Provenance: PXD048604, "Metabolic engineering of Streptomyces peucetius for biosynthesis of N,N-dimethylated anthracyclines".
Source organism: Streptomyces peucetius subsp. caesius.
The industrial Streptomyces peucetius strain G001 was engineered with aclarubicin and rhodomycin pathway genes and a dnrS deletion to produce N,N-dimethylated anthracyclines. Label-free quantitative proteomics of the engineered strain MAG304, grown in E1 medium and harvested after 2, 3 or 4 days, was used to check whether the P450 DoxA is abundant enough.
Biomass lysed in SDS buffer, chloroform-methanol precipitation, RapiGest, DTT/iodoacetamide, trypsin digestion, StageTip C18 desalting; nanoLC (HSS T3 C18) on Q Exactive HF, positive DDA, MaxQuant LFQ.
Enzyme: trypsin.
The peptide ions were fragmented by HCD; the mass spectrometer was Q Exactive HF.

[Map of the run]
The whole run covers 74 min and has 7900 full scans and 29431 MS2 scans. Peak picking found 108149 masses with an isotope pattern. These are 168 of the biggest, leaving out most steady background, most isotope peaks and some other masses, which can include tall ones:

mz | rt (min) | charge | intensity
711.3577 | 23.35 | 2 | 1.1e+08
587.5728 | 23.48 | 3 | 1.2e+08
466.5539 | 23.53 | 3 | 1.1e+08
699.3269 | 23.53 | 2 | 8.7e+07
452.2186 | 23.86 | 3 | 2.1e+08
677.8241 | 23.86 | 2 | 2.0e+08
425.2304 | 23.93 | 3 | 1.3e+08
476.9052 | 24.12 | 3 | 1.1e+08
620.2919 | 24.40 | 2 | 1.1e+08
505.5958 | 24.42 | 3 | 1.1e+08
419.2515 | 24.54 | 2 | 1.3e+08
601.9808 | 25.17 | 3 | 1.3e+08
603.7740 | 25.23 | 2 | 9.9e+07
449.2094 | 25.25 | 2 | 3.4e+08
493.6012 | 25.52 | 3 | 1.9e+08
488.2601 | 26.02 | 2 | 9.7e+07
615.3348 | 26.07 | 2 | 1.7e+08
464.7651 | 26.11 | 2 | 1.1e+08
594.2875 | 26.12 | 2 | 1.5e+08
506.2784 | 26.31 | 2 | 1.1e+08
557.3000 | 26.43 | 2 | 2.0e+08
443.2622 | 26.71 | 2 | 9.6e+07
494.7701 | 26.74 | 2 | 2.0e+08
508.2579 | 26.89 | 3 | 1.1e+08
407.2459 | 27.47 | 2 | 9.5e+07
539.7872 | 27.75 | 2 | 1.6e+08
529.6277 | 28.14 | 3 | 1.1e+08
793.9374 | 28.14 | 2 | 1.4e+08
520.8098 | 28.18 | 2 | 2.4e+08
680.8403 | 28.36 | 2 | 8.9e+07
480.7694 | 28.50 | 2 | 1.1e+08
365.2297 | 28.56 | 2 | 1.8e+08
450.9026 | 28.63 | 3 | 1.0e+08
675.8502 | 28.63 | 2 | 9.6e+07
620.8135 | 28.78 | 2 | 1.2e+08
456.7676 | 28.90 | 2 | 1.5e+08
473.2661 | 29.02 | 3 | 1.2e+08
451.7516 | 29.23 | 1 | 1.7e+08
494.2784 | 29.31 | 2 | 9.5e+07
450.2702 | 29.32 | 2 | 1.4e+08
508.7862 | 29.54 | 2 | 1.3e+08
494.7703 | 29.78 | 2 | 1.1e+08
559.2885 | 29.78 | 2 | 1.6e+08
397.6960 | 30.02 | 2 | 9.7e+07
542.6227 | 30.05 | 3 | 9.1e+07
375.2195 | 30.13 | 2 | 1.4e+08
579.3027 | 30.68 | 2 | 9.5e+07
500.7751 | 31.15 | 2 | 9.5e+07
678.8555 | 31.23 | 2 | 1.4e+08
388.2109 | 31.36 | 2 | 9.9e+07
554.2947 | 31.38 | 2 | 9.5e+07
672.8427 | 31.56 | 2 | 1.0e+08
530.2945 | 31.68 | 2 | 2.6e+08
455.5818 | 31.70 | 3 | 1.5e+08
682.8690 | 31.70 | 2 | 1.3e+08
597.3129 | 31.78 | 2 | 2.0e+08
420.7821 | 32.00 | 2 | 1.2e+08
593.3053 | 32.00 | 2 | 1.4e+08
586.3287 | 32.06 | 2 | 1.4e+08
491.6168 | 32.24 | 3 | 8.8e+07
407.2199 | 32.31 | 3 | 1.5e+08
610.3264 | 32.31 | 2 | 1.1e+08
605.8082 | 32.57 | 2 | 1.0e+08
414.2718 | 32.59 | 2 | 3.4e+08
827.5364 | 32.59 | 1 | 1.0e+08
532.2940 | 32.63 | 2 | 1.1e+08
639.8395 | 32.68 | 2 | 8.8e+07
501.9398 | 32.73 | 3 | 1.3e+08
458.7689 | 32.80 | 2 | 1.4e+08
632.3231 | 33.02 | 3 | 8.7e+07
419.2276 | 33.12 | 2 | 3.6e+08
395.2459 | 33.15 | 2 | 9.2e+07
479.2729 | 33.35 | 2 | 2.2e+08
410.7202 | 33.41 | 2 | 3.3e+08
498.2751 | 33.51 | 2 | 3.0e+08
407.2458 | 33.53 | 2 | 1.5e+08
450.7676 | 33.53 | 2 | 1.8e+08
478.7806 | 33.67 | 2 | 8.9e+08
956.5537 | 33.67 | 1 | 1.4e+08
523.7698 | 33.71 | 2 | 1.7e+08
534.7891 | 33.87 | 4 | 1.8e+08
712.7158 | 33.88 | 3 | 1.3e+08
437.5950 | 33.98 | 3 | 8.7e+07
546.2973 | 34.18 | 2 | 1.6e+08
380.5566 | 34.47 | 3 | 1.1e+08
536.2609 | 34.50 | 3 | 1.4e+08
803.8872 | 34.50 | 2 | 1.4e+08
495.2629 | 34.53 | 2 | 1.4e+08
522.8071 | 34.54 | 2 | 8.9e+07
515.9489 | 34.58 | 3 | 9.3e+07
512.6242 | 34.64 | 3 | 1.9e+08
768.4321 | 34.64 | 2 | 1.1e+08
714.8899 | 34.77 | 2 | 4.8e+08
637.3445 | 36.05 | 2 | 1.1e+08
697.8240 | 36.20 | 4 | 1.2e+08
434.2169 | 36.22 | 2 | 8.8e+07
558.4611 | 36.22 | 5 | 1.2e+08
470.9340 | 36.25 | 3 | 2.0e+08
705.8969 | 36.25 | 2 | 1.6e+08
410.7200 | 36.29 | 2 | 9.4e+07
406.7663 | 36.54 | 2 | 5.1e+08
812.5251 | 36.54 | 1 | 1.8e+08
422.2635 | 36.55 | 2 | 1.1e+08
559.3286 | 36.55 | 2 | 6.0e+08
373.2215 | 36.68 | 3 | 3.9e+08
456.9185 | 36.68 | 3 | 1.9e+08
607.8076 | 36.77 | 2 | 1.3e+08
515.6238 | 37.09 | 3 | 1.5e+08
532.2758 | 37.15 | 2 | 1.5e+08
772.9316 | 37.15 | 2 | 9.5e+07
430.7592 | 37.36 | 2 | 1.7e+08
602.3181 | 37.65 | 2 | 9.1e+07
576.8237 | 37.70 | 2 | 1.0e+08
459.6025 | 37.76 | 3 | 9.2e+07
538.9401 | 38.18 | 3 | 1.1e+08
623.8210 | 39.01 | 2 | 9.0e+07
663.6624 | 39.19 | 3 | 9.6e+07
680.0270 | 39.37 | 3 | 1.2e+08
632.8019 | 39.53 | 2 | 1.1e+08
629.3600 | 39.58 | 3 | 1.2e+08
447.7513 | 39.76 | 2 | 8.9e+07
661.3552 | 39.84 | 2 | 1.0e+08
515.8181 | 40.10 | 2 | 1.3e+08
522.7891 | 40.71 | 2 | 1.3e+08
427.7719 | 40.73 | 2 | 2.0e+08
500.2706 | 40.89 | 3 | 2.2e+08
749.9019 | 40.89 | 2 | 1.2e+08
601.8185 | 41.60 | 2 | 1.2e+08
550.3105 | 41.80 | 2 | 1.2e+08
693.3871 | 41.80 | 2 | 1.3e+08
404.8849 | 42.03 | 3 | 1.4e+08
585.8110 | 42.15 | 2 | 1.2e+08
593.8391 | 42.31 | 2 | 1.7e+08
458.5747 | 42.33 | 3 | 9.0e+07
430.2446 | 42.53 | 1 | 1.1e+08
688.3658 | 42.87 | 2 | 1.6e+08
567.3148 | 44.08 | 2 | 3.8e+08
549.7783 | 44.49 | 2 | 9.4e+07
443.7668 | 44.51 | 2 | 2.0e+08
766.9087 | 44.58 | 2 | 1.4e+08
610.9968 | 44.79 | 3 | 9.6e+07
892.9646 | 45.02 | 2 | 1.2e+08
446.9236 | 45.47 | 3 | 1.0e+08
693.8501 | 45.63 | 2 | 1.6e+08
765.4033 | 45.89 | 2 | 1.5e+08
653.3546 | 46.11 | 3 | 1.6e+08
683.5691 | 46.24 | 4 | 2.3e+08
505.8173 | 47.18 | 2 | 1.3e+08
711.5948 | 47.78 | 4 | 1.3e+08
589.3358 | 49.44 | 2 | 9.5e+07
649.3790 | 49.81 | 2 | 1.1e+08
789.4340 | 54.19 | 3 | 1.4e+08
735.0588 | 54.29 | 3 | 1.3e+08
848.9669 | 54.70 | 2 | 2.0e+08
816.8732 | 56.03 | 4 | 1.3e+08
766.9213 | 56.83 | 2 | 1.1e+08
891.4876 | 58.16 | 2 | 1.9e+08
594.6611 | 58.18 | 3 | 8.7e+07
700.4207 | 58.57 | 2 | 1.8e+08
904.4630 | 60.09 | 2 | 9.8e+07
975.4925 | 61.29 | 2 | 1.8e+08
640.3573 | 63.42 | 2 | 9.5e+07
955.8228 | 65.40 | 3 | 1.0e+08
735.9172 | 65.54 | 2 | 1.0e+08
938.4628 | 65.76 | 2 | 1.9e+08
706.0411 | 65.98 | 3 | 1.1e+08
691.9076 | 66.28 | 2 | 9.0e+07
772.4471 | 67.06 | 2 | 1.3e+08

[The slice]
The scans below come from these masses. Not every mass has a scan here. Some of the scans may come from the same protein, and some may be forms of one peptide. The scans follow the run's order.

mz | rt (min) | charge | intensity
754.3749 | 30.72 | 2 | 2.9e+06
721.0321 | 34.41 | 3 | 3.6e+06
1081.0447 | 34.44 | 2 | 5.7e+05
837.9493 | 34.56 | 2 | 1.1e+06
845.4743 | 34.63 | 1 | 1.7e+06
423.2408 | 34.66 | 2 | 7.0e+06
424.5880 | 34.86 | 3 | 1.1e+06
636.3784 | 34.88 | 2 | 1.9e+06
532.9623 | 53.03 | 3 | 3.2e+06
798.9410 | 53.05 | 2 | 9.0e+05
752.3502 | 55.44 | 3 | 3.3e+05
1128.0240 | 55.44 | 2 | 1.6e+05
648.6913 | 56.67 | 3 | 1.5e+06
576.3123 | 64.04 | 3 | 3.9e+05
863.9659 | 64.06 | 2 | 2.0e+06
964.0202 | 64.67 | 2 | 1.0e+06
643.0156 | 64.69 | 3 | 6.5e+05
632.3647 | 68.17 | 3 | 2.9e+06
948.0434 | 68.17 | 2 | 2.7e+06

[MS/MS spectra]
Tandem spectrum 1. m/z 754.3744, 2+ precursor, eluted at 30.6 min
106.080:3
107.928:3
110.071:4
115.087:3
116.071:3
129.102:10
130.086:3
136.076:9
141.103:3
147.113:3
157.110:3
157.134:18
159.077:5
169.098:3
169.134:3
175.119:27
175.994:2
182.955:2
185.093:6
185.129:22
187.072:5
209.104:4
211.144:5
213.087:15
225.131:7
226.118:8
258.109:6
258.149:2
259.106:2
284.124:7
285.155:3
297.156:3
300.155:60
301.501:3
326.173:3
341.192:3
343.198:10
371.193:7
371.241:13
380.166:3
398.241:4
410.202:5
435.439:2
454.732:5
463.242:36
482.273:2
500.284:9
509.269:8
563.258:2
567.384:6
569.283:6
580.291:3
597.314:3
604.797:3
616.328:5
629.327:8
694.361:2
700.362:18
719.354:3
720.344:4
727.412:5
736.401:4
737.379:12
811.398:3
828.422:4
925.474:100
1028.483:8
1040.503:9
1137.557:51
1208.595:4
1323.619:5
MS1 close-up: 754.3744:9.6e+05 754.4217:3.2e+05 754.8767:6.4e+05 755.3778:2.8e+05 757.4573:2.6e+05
Interpretation: LADAPDPQAEEPVR
How sure: very strong, 99%
Not ruled out: none found
Peak identities:
141.103: internal AP-CO
157.110: y1-H2O
157.134: a2
159.077: internal AD-CO
169.098: internal AP
175.119: y1
185.093: internal PD-CO
185.129: b2
187.072: internal AD
213.087: internal PD
226.118: internal PQ
258.109: internal ADA
284.124: internal DAP
297.156: internal PQA
300.155: b3
326.173: internal EPV
343.198: a4
371.193: b4
371.241: y3
454.732: y8-NH3^2
463.242: y8^2
482.273: y4-H2O
500.284: y4
569.283: y10^2
604.797: y11^2
629.327: y5
700.362: y6
811.398: y7-NH3
828.422: y7
925.474: y8
1040.503: y9
1137.557: y10
1208.595: y11
1323.619: y12

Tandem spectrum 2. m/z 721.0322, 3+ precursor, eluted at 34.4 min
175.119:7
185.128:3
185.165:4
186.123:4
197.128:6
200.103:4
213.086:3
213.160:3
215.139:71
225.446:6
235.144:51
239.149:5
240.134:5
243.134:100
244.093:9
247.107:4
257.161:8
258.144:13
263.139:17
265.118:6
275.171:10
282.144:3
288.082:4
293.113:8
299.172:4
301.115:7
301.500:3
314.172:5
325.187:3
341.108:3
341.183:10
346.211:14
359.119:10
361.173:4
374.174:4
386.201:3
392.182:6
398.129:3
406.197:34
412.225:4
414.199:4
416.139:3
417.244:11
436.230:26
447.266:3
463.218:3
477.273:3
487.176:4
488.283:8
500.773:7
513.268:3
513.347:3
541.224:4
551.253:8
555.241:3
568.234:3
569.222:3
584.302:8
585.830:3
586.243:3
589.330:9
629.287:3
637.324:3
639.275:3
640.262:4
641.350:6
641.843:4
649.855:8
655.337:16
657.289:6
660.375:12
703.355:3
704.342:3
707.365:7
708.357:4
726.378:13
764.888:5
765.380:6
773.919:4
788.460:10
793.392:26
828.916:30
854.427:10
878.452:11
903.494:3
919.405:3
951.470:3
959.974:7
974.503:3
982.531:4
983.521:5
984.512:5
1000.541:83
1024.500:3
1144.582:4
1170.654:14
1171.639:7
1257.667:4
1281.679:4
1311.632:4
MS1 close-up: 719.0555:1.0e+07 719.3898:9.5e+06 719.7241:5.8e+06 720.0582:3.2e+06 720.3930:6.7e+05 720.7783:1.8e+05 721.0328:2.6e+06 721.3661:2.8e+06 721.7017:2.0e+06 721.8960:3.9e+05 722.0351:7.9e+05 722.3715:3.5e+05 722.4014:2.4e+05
Interpretation: LEYVAGDDQGLPDKATAAAQK
How sure: very strong, 99%
Not ruled out: none found
Peak identities:
200.103: internal AQ
213.086: internal PD
215.139: a2
235.144: internal YV-CO
243.134: b2
244.093: internal DQ
257.161: y2-H2O
258.144: y2-NH3
263.139: internal YV
265.118: internal EY-CO
275.171: y2
288.082: internal GDD
293.113: internal EY
299.172: internal QGL
301.115: internal DQG
341.183: internal PDK
346.211: y3
359.119: internal DDQ
374.174: internal EYV-H2O
392.182: internal EYV
406.197: b3
414.199: internal DQGL
416.139: internal GDDQ
417.244: y4
463.218: internal EYVA
488.283: y5
500.773: y10^2
513.268: internal PDKAT
584.302: internal PDKATA
585.830: y12^2
589.330: y6
641.350: y13-NH3^2
649.855: y13^2
660.375: y7
707.365: y14^2
764.888: y15^2
788.460: y8
793.392: y16^2
828.916: y17^2
878.452: y18^2
903.494: y9
951.470: y19-NH3^2
959.974: y19^2
982.531: y10-H2O
983.521: y10-NH3
1000.541: y10
1024.500: y20^2
1170.654: y12
1281.679: y13-NH3

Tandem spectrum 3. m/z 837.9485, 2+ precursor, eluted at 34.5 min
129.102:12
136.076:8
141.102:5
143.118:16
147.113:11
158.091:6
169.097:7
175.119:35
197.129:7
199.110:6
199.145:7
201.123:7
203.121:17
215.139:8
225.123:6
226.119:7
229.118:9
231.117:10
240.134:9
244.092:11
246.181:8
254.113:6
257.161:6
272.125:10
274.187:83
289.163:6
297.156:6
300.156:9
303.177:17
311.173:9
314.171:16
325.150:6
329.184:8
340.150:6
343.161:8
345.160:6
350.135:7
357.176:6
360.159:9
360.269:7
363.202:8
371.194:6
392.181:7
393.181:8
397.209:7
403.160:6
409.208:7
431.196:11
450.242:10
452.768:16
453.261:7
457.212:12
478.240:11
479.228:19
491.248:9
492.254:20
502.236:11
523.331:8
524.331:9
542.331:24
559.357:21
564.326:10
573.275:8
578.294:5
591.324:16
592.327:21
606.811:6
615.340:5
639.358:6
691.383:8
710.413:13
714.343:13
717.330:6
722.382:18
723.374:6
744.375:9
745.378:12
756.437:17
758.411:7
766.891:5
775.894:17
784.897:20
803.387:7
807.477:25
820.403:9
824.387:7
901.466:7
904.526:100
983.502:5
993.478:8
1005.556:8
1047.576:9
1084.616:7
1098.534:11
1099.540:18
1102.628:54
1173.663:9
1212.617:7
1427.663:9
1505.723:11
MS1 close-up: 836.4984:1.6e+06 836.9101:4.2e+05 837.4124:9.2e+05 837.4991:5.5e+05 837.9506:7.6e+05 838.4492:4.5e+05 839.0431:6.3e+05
Interpretation: MVEAAAPTPPPAPAGAVK
How sure: very strong, 99%
Not ruled out: none found
Peak identities:
129.102: y1-H2O
147.113: y1
203.121: a2
226.119: internal PAG
231.117: b2
240.134: internal AAP
246.181: y2
254.113: internal EAA-H2O
272.125: internal EAA
297.156: internal APAG
300.156: internal VEA
311.173: internal AAAP
343.161: internal EAAA
360.159: b3
363.202: internal PPPA
371.194: internal VEAA
431.196: b4
452.768: y10^2
502.236: b5
542.331: y6
573.275: b6
710.413: y8
807.477: y9
904.526: y10
1084.616: y12-H2O
1102.628: y12
1173.663: y13
1212.617: b13-H2O

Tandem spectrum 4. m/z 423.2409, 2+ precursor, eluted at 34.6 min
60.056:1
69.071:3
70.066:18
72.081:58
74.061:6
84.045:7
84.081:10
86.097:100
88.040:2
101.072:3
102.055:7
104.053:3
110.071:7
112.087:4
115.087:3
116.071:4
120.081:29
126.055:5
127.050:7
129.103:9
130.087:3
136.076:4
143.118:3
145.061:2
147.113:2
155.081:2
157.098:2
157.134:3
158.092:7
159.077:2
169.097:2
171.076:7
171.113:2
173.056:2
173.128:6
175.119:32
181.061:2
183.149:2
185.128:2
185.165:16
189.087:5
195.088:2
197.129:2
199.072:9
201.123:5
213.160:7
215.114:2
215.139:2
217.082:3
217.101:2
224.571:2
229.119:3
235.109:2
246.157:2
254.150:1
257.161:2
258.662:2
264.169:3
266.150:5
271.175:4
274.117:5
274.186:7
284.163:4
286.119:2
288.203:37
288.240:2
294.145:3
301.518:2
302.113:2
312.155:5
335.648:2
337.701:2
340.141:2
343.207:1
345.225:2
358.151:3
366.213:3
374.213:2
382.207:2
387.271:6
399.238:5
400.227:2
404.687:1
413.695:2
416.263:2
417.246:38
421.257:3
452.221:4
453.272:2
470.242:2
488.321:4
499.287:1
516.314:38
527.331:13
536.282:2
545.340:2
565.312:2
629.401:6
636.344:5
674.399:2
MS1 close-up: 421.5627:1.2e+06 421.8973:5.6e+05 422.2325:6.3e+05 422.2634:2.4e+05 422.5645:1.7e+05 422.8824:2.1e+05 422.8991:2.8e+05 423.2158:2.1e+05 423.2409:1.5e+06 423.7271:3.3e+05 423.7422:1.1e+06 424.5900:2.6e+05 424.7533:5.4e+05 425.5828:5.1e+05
Interpretation: ESIVELR
How sure: strong, 95%
Not ruled out: none found
Peak identities:
72.081: V immonium
84.045: E-H2O immonium
86.097: L/I immonium
102.055: a1
112.087: R-NH3 immonium
158.092: y1-NH3
173.128: internal SI-CO
175.119: y1
185.165: internal IV-CO
189.087: a2
199.072: b2-H2O
201.123: internal SI
213.160: internal IV
217.082: b2
229.119: internal VE
258.662: y4^2
271.175: y2-NH3
288.203: y2
312.155: b3-H2O
399.238: y3-H2O
417.246: y3
499.287: y4-NH3
516.314: y4
629.401: y5

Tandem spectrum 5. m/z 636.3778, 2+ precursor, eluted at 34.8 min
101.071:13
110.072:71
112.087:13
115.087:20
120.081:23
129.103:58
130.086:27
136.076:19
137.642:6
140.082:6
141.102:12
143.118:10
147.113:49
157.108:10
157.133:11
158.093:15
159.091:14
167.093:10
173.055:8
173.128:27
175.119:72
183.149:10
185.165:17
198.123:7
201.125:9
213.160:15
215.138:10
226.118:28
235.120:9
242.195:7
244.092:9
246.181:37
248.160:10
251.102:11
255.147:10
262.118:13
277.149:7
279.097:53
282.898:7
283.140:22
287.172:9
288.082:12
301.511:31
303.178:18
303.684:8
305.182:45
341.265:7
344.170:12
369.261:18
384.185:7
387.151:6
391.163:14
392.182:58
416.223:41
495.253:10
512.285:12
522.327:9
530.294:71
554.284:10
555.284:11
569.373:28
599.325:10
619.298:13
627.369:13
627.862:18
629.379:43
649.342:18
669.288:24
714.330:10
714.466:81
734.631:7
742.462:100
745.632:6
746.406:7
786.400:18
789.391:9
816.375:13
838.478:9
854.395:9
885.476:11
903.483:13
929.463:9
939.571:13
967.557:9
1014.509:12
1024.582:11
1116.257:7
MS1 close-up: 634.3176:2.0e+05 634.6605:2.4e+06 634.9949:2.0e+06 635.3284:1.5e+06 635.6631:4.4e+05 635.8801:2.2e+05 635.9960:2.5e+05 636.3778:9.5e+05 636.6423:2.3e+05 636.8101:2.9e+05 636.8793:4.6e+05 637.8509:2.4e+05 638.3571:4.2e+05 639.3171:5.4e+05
Interpretation: RIVPYIPQGTK
How sure: very strong, 99%
Not ruled out: none found
Peak identities:
101.071: Q immonium
112.087: R-NH3 immonium
129.103: y1-H2O
130.086: y1-NH3
136.076: Y immonium
147.113: y1
242.195: a2
248.160: y2
283.140: internal PQG
287.172: y3-H2O
305.182: y3
341.265: a3
369.261: b3
384.185: internal PQGT
512.285: y5-H2O
530.294: y5
627.369: parent-H2O^2
627.862: parent-NH3^2
629.379: b5
714.466: a6
742.462: b6
885.476: y8-H2O
903.483: y8
1024.582: b9

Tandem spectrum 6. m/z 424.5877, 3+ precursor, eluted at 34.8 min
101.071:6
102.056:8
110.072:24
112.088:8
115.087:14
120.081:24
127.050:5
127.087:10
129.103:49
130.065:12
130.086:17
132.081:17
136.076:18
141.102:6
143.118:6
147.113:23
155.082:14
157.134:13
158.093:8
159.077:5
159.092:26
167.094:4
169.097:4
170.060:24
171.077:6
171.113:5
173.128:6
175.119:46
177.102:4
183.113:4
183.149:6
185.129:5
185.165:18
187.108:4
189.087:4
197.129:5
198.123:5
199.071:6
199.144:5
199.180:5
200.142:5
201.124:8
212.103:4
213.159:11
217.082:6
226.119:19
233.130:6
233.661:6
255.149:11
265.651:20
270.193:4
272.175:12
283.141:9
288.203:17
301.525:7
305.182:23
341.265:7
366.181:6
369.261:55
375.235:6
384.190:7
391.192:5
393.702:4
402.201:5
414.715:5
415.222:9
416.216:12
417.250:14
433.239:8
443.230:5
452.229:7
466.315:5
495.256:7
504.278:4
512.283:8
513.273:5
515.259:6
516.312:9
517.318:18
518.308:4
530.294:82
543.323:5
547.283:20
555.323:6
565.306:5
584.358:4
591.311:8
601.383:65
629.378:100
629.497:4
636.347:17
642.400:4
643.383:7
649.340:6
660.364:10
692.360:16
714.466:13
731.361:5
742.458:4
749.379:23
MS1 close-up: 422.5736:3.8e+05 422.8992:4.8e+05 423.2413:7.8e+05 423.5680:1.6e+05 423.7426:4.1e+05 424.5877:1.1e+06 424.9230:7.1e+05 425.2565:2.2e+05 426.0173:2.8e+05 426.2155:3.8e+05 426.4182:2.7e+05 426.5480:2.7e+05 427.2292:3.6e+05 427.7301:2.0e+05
The same neutral mass as scan 5, at another charge and at about the same time. Recurring here: scan 5's b3, b5, b6, y1, y3 and y5.
Interpretation: RIVPYIPQGTK
How sure: very strong, 99%
Not ruled out: none found
Peak identities:
101.071: Q immonium
112.088: R-NH3 immonium
127.087: b2-NH3^2
129.103: y1-H2O
130.086: y1-NH3
136.076: Y immonium
147.113: y1
233.661: b4^2
265.651: y5^2
270.193: b2
283.141: internal PQG
305.182: y3
341.265: a3
369.261: b3
384.190: internal PQGT
416.216: y4-NH3
433.239: y4
466.315: b4
512.283: y5-H2O
513.273: y5-NH3
530.294: y5
601.383: a5
629.378: b5
643.383: y6
714.466: a6
742.458: b6

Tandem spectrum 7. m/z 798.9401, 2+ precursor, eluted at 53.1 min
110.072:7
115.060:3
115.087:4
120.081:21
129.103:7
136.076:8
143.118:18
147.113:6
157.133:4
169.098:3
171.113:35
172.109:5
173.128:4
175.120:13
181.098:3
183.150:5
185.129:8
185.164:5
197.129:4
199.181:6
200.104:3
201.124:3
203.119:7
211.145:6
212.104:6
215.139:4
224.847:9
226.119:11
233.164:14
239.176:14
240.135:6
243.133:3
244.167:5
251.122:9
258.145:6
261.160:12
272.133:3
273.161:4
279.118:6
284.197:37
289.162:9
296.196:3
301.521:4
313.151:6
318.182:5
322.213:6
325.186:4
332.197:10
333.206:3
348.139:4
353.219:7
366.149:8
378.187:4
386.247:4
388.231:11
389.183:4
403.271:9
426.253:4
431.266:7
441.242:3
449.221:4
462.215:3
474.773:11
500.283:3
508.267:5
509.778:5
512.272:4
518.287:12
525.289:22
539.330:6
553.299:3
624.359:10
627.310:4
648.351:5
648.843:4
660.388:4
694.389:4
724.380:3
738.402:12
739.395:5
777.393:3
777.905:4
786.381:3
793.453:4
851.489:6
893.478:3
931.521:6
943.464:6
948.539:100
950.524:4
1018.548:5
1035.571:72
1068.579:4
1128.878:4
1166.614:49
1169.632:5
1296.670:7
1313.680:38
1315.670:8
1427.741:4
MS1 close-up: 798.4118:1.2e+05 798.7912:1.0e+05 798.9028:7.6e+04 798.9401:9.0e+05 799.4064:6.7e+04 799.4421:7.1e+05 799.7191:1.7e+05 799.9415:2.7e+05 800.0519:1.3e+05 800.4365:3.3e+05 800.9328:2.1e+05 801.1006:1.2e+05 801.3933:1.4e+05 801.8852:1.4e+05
Interpretation: VAIFMSPLNVHVNR
How sure: very strong, 99%
Not ruled out: none found
Peak identities:
110.072: H immonium
120.081: F immonium
143.118: a2
157.133: internal AI-CO
171.113: b2
175.120: y1
183.150: internal PL-CO
185.129: internal AI
211.145: internal PL
233.164: internal IF-CO
251.122: internal FM-CO
261.160: internal IF
272.133: y2-NH3
279.118: internal FM
284.197: b3
289.162: y2
325.186: internal PLN
332.197: internal AIF
348.139: internal FMS-H2O
366.149: internal FMS
388.231: y3
403.271: a4
431.266: b4
474.773: y8^2
508.267: y4-NH3
509.778: y9-NH3^2
518.287: y9^2
525.289: y4
624.359: y5
660.388: internal PLNVHV
738.402: y6
851.489: y7
931.521: y8-NH3
948.539: y8
1018.548: y9-NH3
1035.571: y9
1166.614: y10
1313.680: y11

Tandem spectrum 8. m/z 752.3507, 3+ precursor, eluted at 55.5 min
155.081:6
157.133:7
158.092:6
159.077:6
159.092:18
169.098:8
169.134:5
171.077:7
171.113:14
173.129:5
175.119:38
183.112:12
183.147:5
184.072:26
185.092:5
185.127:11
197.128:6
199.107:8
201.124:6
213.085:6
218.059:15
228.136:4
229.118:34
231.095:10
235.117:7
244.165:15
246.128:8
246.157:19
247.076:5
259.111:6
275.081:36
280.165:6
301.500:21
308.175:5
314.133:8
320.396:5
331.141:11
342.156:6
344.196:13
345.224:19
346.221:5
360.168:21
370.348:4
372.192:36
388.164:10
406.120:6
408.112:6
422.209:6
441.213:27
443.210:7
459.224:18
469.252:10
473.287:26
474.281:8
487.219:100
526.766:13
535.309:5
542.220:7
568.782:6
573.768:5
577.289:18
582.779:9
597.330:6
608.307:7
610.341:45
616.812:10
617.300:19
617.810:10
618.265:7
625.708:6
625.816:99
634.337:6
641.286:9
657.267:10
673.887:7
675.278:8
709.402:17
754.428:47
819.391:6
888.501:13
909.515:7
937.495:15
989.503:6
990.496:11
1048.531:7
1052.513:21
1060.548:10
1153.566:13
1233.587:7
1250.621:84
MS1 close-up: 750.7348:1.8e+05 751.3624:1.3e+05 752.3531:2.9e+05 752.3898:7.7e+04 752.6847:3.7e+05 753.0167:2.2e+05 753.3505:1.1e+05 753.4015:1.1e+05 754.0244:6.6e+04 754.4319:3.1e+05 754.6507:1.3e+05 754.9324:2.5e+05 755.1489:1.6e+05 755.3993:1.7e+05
Interpretation: (-17.03)-QFLDMGC(+57.02)GLPTDNNVHQVAR
How sure: very strong, 99%
Not ruled out: none found
Peak identities:
158.092: y1-NH3
171.113: internal GL
175.119: y1
199.107: internal PT
201.124: internal LD-CO
218.059: internal GC(+57.02)
228.136: internal QV
229.118: internal LD
246.157: y2
247.076: internal DM
259.111: b2
275.081: internal GC(+57.02)G
314.133: internal PTD
331.141: internal C(+57.02)GL
344.196: a3
345.224: y3
372.192: b3
388.164: internal GC(+57.02)GL
406.120: internal MGC(+57.02)G
459.224: a4
469.252: y8^2
473.287: y4
487.219: b4
526.766: y9^2
542.220: internal PTDNN
568.782: y10-NH3^2
577.289: y10^2
610.341: y5
616.812: y11-H2O^2
617.300: y11-NH3^2
618.265: b5
625.816: y11^2
641.286: internal PTDNNV
657.267: b6-H2O
675.278: b6
709.402: y6
819.391: y15^2
937.495: y8
1052.513: y9
1153.566: y10
1233.587: y11-NH3
1250.621: y11

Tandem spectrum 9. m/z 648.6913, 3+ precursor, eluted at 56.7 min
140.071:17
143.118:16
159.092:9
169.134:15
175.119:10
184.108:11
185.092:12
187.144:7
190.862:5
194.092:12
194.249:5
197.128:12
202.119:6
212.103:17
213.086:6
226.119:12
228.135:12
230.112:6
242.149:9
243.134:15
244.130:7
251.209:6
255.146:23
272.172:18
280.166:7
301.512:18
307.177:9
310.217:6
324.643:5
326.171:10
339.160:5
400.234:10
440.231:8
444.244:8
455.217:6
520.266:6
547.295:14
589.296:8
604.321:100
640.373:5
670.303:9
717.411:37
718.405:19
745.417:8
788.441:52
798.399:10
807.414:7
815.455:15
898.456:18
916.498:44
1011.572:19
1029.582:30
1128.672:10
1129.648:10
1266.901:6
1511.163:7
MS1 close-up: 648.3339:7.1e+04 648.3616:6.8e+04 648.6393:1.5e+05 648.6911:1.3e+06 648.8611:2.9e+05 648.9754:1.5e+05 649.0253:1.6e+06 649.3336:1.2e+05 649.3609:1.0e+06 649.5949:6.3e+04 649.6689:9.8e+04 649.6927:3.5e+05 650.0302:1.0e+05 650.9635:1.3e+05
Interpretation: QTLETDKVLQAIGFQPR
How sure: very strong, 99%
Not ruled out: none found
Peak identities:
175.119: y1
202.119: a2
212.103: b2-H2O
213.086: b2-NH3
226.119: internal QP
230.112: b2
242.149: internal LQ
243.134: internal LE
244.130: internal DK
255.146: y2-NH3
272.172: y2
326.171: b3-NH3
400.234: y3
444.244: internal TDKV
455.217: b4-NH3
547.295: y4
604.321: y5
670.303: b6-H2O
717.411: y6
788.441: y7
798.399: b7-H2O
898.456: b8-NH3
916.498: y8
1029.582: y9

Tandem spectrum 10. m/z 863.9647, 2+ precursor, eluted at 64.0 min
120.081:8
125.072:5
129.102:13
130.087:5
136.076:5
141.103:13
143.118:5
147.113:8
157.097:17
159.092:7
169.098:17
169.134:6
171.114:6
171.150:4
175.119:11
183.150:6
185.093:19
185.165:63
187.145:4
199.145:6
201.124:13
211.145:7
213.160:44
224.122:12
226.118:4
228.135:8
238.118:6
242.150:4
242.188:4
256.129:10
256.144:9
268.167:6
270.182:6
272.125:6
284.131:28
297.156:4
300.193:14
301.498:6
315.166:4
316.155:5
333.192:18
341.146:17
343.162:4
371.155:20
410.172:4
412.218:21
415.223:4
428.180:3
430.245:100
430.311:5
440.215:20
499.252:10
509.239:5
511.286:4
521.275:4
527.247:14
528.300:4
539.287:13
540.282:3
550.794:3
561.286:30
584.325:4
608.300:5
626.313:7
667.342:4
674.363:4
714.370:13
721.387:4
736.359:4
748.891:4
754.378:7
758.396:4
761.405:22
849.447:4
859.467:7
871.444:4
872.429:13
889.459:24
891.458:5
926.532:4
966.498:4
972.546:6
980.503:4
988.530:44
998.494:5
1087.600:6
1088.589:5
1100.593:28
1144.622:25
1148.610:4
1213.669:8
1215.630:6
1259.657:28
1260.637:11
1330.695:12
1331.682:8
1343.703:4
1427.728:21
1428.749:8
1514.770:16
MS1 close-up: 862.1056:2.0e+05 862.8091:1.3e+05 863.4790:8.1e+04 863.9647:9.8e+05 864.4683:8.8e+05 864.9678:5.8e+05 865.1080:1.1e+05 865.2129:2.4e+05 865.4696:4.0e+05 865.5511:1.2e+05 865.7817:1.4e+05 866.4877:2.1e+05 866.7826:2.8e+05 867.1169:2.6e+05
Interpretation: VISPADGVVQSIMPWK
How sure: very strong, 99%
Not ruled out: none found
Peak identities:
129.102: y1-H2O
130.087: y1-NH3
141.103: internal PA-CO
147.113: y1
157.097: internal GV
159.092: W immonium
169.098: internal PA
171.150: internal VV-CO
185.093: internal SP
185.165: a2
199.145: internal VV
201.124: internal IS
213.160: b2
228.135: internal VQ
238.118: internal SPA-H2O
256.129: internal SPA
272.125: internal DGV
297.156: internal VQS-H2O
300.193: b3
315.166: internal VQS
333.192: y2
341.146: internal PADG
343.162: internal ADGV
371.155: internal SPAD
430.245: y3
440.215: internal PADGV
539.287: internal PADGVV
561.286: y4
674.363: y5
714.370: y13^2
721.387: b8-H2O
748.891: y14-H2O^2
761.405: y6
871.444: y7-H2O
872.429: y7-NH3
889.459: y7
988.530: y8
1087.600: y9
1144.622: y10
1259.657: y11
1330.695: y12
1427.728: y13
1514.770: y14

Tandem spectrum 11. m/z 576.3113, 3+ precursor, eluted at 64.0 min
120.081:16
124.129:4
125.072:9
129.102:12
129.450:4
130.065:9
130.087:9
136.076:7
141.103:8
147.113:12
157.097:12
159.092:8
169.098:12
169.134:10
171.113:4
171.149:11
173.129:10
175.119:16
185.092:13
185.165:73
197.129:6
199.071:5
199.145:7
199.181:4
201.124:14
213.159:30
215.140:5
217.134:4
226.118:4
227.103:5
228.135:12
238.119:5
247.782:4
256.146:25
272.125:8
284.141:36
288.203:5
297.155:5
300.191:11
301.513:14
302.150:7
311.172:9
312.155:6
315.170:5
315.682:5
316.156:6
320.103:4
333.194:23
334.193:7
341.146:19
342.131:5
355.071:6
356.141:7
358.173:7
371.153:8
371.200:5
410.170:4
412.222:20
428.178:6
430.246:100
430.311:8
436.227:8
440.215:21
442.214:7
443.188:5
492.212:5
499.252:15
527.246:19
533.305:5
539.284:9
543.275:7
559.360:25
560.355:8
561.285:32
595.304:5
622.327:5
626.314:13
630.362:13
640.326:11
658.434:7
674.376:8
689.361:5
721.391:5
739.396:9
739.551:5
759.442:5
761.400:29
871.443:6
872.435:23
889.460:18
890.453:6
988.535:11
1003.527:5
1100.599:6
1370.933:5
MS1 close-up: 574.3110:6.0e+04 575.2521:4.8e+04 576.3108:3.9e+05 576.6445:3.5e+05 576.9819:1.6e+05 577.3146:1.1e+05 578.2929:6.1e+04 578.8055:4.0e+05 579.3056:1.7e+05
The same neutral mass as scan 10, at another charge and at about the same time. Shared peaks include that scan's y1, y2, y3, y4, y5, y6, y7 and y8.
Interpretation: VISPADGVVQSIMPWK
How sure: very strong, 99%
Not ruled out: none found
Peak identities:
129.102: y1-H2O
130.087: y1-NH3
147.113: y1
159.092: W immonium
185.165: a2
213.159: b2
272.125: internal DGV
300.191: b3
333.194: y2
341.146: internal PADG
371.153: internal SPAD
430.246: y3
436.227: y7-H2O^2
440.215: internal PADGV
539.284: internal PADGVV
543.275: y4-H2O
561.285: y4
622.327: b7-H2O
640.326: b7
674.376: y5
721.391: b8-H2O
739.396: b8
761.400: y6
871.443: y7-H2O
872.435: y7-NH3
889.460: y7
988.535: y8

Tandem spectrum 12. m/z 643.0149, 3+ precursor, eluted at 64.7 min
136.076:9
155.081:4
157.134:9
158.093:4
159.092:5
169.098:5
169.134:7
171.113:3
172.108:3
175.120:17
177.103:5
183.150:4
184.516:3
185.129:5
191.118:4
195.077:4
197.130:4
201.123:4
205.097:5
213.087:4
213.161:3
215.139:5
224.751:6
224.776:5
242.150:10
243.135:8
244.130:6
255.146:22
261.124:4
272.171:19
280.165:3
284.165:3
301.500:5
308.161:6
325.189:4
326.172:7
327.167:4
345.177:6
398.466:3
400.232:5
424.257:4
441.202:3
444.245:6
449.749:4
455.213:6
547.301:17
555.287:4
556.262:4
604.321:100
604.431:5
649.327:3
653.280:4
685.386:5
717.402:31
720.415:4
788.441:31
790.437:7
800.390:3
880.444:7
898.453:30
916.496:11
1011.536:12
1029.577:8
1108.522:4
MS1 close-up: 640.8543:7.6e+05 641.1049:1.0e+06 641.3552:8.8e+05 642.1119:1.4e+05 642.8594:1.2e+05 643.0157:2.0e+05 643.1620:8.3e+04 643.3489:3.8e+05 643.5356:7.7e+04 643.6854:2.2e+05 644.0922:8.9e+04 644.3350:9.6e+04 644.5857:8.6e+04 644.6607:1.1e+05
Compared with scan 9, the neutral mass is about 17.03 Da lighter. Recurring here: that scan's y2, y3, y4, y5, y6, y7, y8 and y9. Shifted by that mass: that scan's b2 to 213.087.
Interpretation: (-17.03)-QTLETDKVLQAIGFQPR
How sure: very strong, 99%
Not ruled out: none found
Peak identities:
157.134: internal AI-CO
158.093: y1-NH3
171.113: internal IG
175.120: y1
177.103: internal GF-CO
185.129: internal AI
195.077: b2-H2O
197.130: internal TL-H2O
205.097: internal GF
213.087: b2
213.161: internal VL
215.139: internal TL
242.150: internal LQ
243.135: internal LE
244.130: internal DK
255.146: y2-NH3
272.171: y2
308.161: b3-H2O
326.172: b3
327.167: internal TDK-H2O
345.177: internal TDK
400.232: y3
444.245: internal TDKV
455.213: b4
547.301: y4
556.262: b5
604.321: y5
653.280: b6-H2O
717.402: y6
788.441: y7
880.444: b8-H2O
898.453: b8
916.496: y8
1011.536: b9
1029.577: y9

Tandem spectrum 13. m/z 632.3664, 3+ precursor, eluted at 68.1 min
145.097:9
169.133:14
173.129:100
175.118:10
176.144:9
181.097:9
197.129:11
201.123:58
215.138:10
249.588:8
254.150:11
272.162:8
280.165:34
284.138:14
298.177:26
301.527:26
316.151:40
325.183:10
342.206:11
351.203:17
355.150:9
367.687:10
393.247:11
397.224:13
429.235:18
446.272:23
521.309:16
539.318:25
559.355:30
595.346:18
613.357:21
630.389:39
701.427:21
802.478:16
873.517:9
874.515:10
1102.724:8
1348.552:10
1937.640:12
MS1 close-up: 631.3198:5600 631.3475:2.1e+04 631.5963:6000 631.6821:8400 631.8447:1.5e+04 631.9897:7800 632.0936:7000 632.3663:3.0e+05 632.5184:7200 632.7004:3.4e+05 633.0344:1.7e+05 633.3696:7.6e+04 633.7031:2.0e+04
Interpretation: GASPWLLPTVATAALSLAR
How sure: strong, 90%
Not ruled out: none found
Peak identities:
175.118: y1
254.150: internal TVA-H2O
272.162: internal TVA
280.165: internal PTV-H2O
298.177: internal PTV
397.224: internal PWL
446.272: y4
559.355: y5
613.357: y6-NH3
630.389: y6
701.427: y7
802.478: y8
873.517: y9
874.515: y9 iso1

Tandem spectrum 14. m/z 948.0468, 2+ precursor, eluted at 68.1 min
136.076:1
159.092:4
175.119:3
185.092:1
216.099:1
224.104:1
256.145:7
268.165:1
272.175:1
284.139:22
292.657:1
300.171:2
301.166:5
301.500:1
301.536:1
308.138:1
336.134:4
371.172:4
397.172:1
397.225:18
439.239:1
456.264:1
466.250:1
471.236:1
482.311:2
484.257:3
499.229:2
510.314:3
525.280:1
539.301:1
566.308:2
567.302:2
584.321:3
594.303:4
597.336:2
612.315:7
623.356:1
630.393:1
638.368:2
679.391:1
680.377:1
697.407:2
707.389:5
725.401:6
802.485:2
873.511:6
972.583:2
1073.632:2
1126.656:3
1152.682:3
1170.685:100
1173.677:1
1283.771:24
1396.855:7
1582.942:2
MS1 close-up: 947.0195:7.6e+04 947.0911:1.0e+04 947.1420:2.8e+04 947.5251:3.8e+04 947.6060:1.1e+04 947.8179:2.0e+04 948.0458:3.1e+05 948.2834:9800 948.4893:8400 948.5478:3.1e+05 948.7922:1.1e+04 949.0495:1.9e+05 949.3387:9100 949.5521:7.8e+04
Same neutral mass as scan 13, in a different charge state and at about the same time. Recurring here: scan 13's y1, y6, y8 and y9.
Interpretation: GASPWLLPTVATAALSLAR
How sure: very strong, 99%
Not ruled out: none found
Peak identities:
159.092: W immonium
175.119: y1
185.092: internal SP
216.099: b3
256.145: internal PW-CO
272.175: internal WL-CO
284.139: internal PW
300.171: internal WL
371.172: internal SPW
397.225: internal PWL
471.236: a5
484.257: internal SPWL
499.229: b5
584.321: a6
594.303: b6-H2O
612.315: b6
630.393: y6
697.407: a7
707.389: b7-H2O
725.401: b7
802.485: y8
873.511: y9
972.583: y10
1073.632: y11
1152.682: y12-H2O
1170.685: y12
1283.771: y13
1396.855: y14
1582.942: y15

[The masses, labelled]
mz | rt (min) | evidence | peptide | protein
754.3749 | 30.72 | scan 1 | LADAPDPQAEEPVR | -
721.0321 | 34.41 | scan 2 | LEYVAGDDQGLPDKATAAAQK | -
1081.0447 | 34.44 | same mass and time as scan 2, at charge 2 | LEYVAGDDQGLPDKATAAAQK | -
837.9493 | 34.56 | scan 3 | MVEAAAPTPPPAPAGAVK | -
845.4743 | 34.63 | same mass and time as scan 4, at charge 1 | ESIVELR | -
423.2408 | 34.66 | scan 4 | ESIVELR | -
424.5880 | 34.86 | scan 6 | RIVPYIPQGTK | psd
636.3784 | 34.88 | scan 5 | RIVPYIPQGTK | psd
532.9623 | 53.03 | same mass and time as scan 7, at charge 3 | VAIFMSPLNVHVNR | psd
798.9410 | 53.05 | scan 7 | VAIFMSPLNVHVNR | psd
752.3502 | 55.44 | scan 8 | (-17.03)-QFLDMGC(+57.02)GLPTDNNVHQVAR | -
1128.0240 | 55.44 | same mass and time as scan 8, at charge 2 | (-17.03)-QFLDMGC(+57.02)GLPTDNNVHQVAR | -
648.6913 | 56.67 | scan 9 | QTLETDKVLQAIGFQPR | -
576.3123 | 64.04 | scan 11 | VISPADGVVQSIMPWK | psd
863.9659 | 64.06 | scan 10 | VISPADGVVQSIMPWK | psd
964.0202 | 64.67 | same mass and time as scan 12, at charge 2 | (-17.03)-QTLETDKVLQAIGFQPR | -
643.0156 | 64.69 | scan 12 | (-17.03)-QTLETDKVLQAIGFQPR | -
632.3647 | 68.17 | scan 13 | GASPWLLPTVATAALSLAR | psd
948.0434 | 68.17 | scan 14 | GASPWLLPTVATAALSLAR | psd

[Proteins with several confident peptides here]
- Scans 5, 6, 7, 10, 11, 13 and 14: 4 peptides of Phosphatidylserine decarboxylase proenzyme (psd, A0ABY6II08). These scans cover residues 21-39, 76-91, 97-110 and 164-174 of its 218 residues.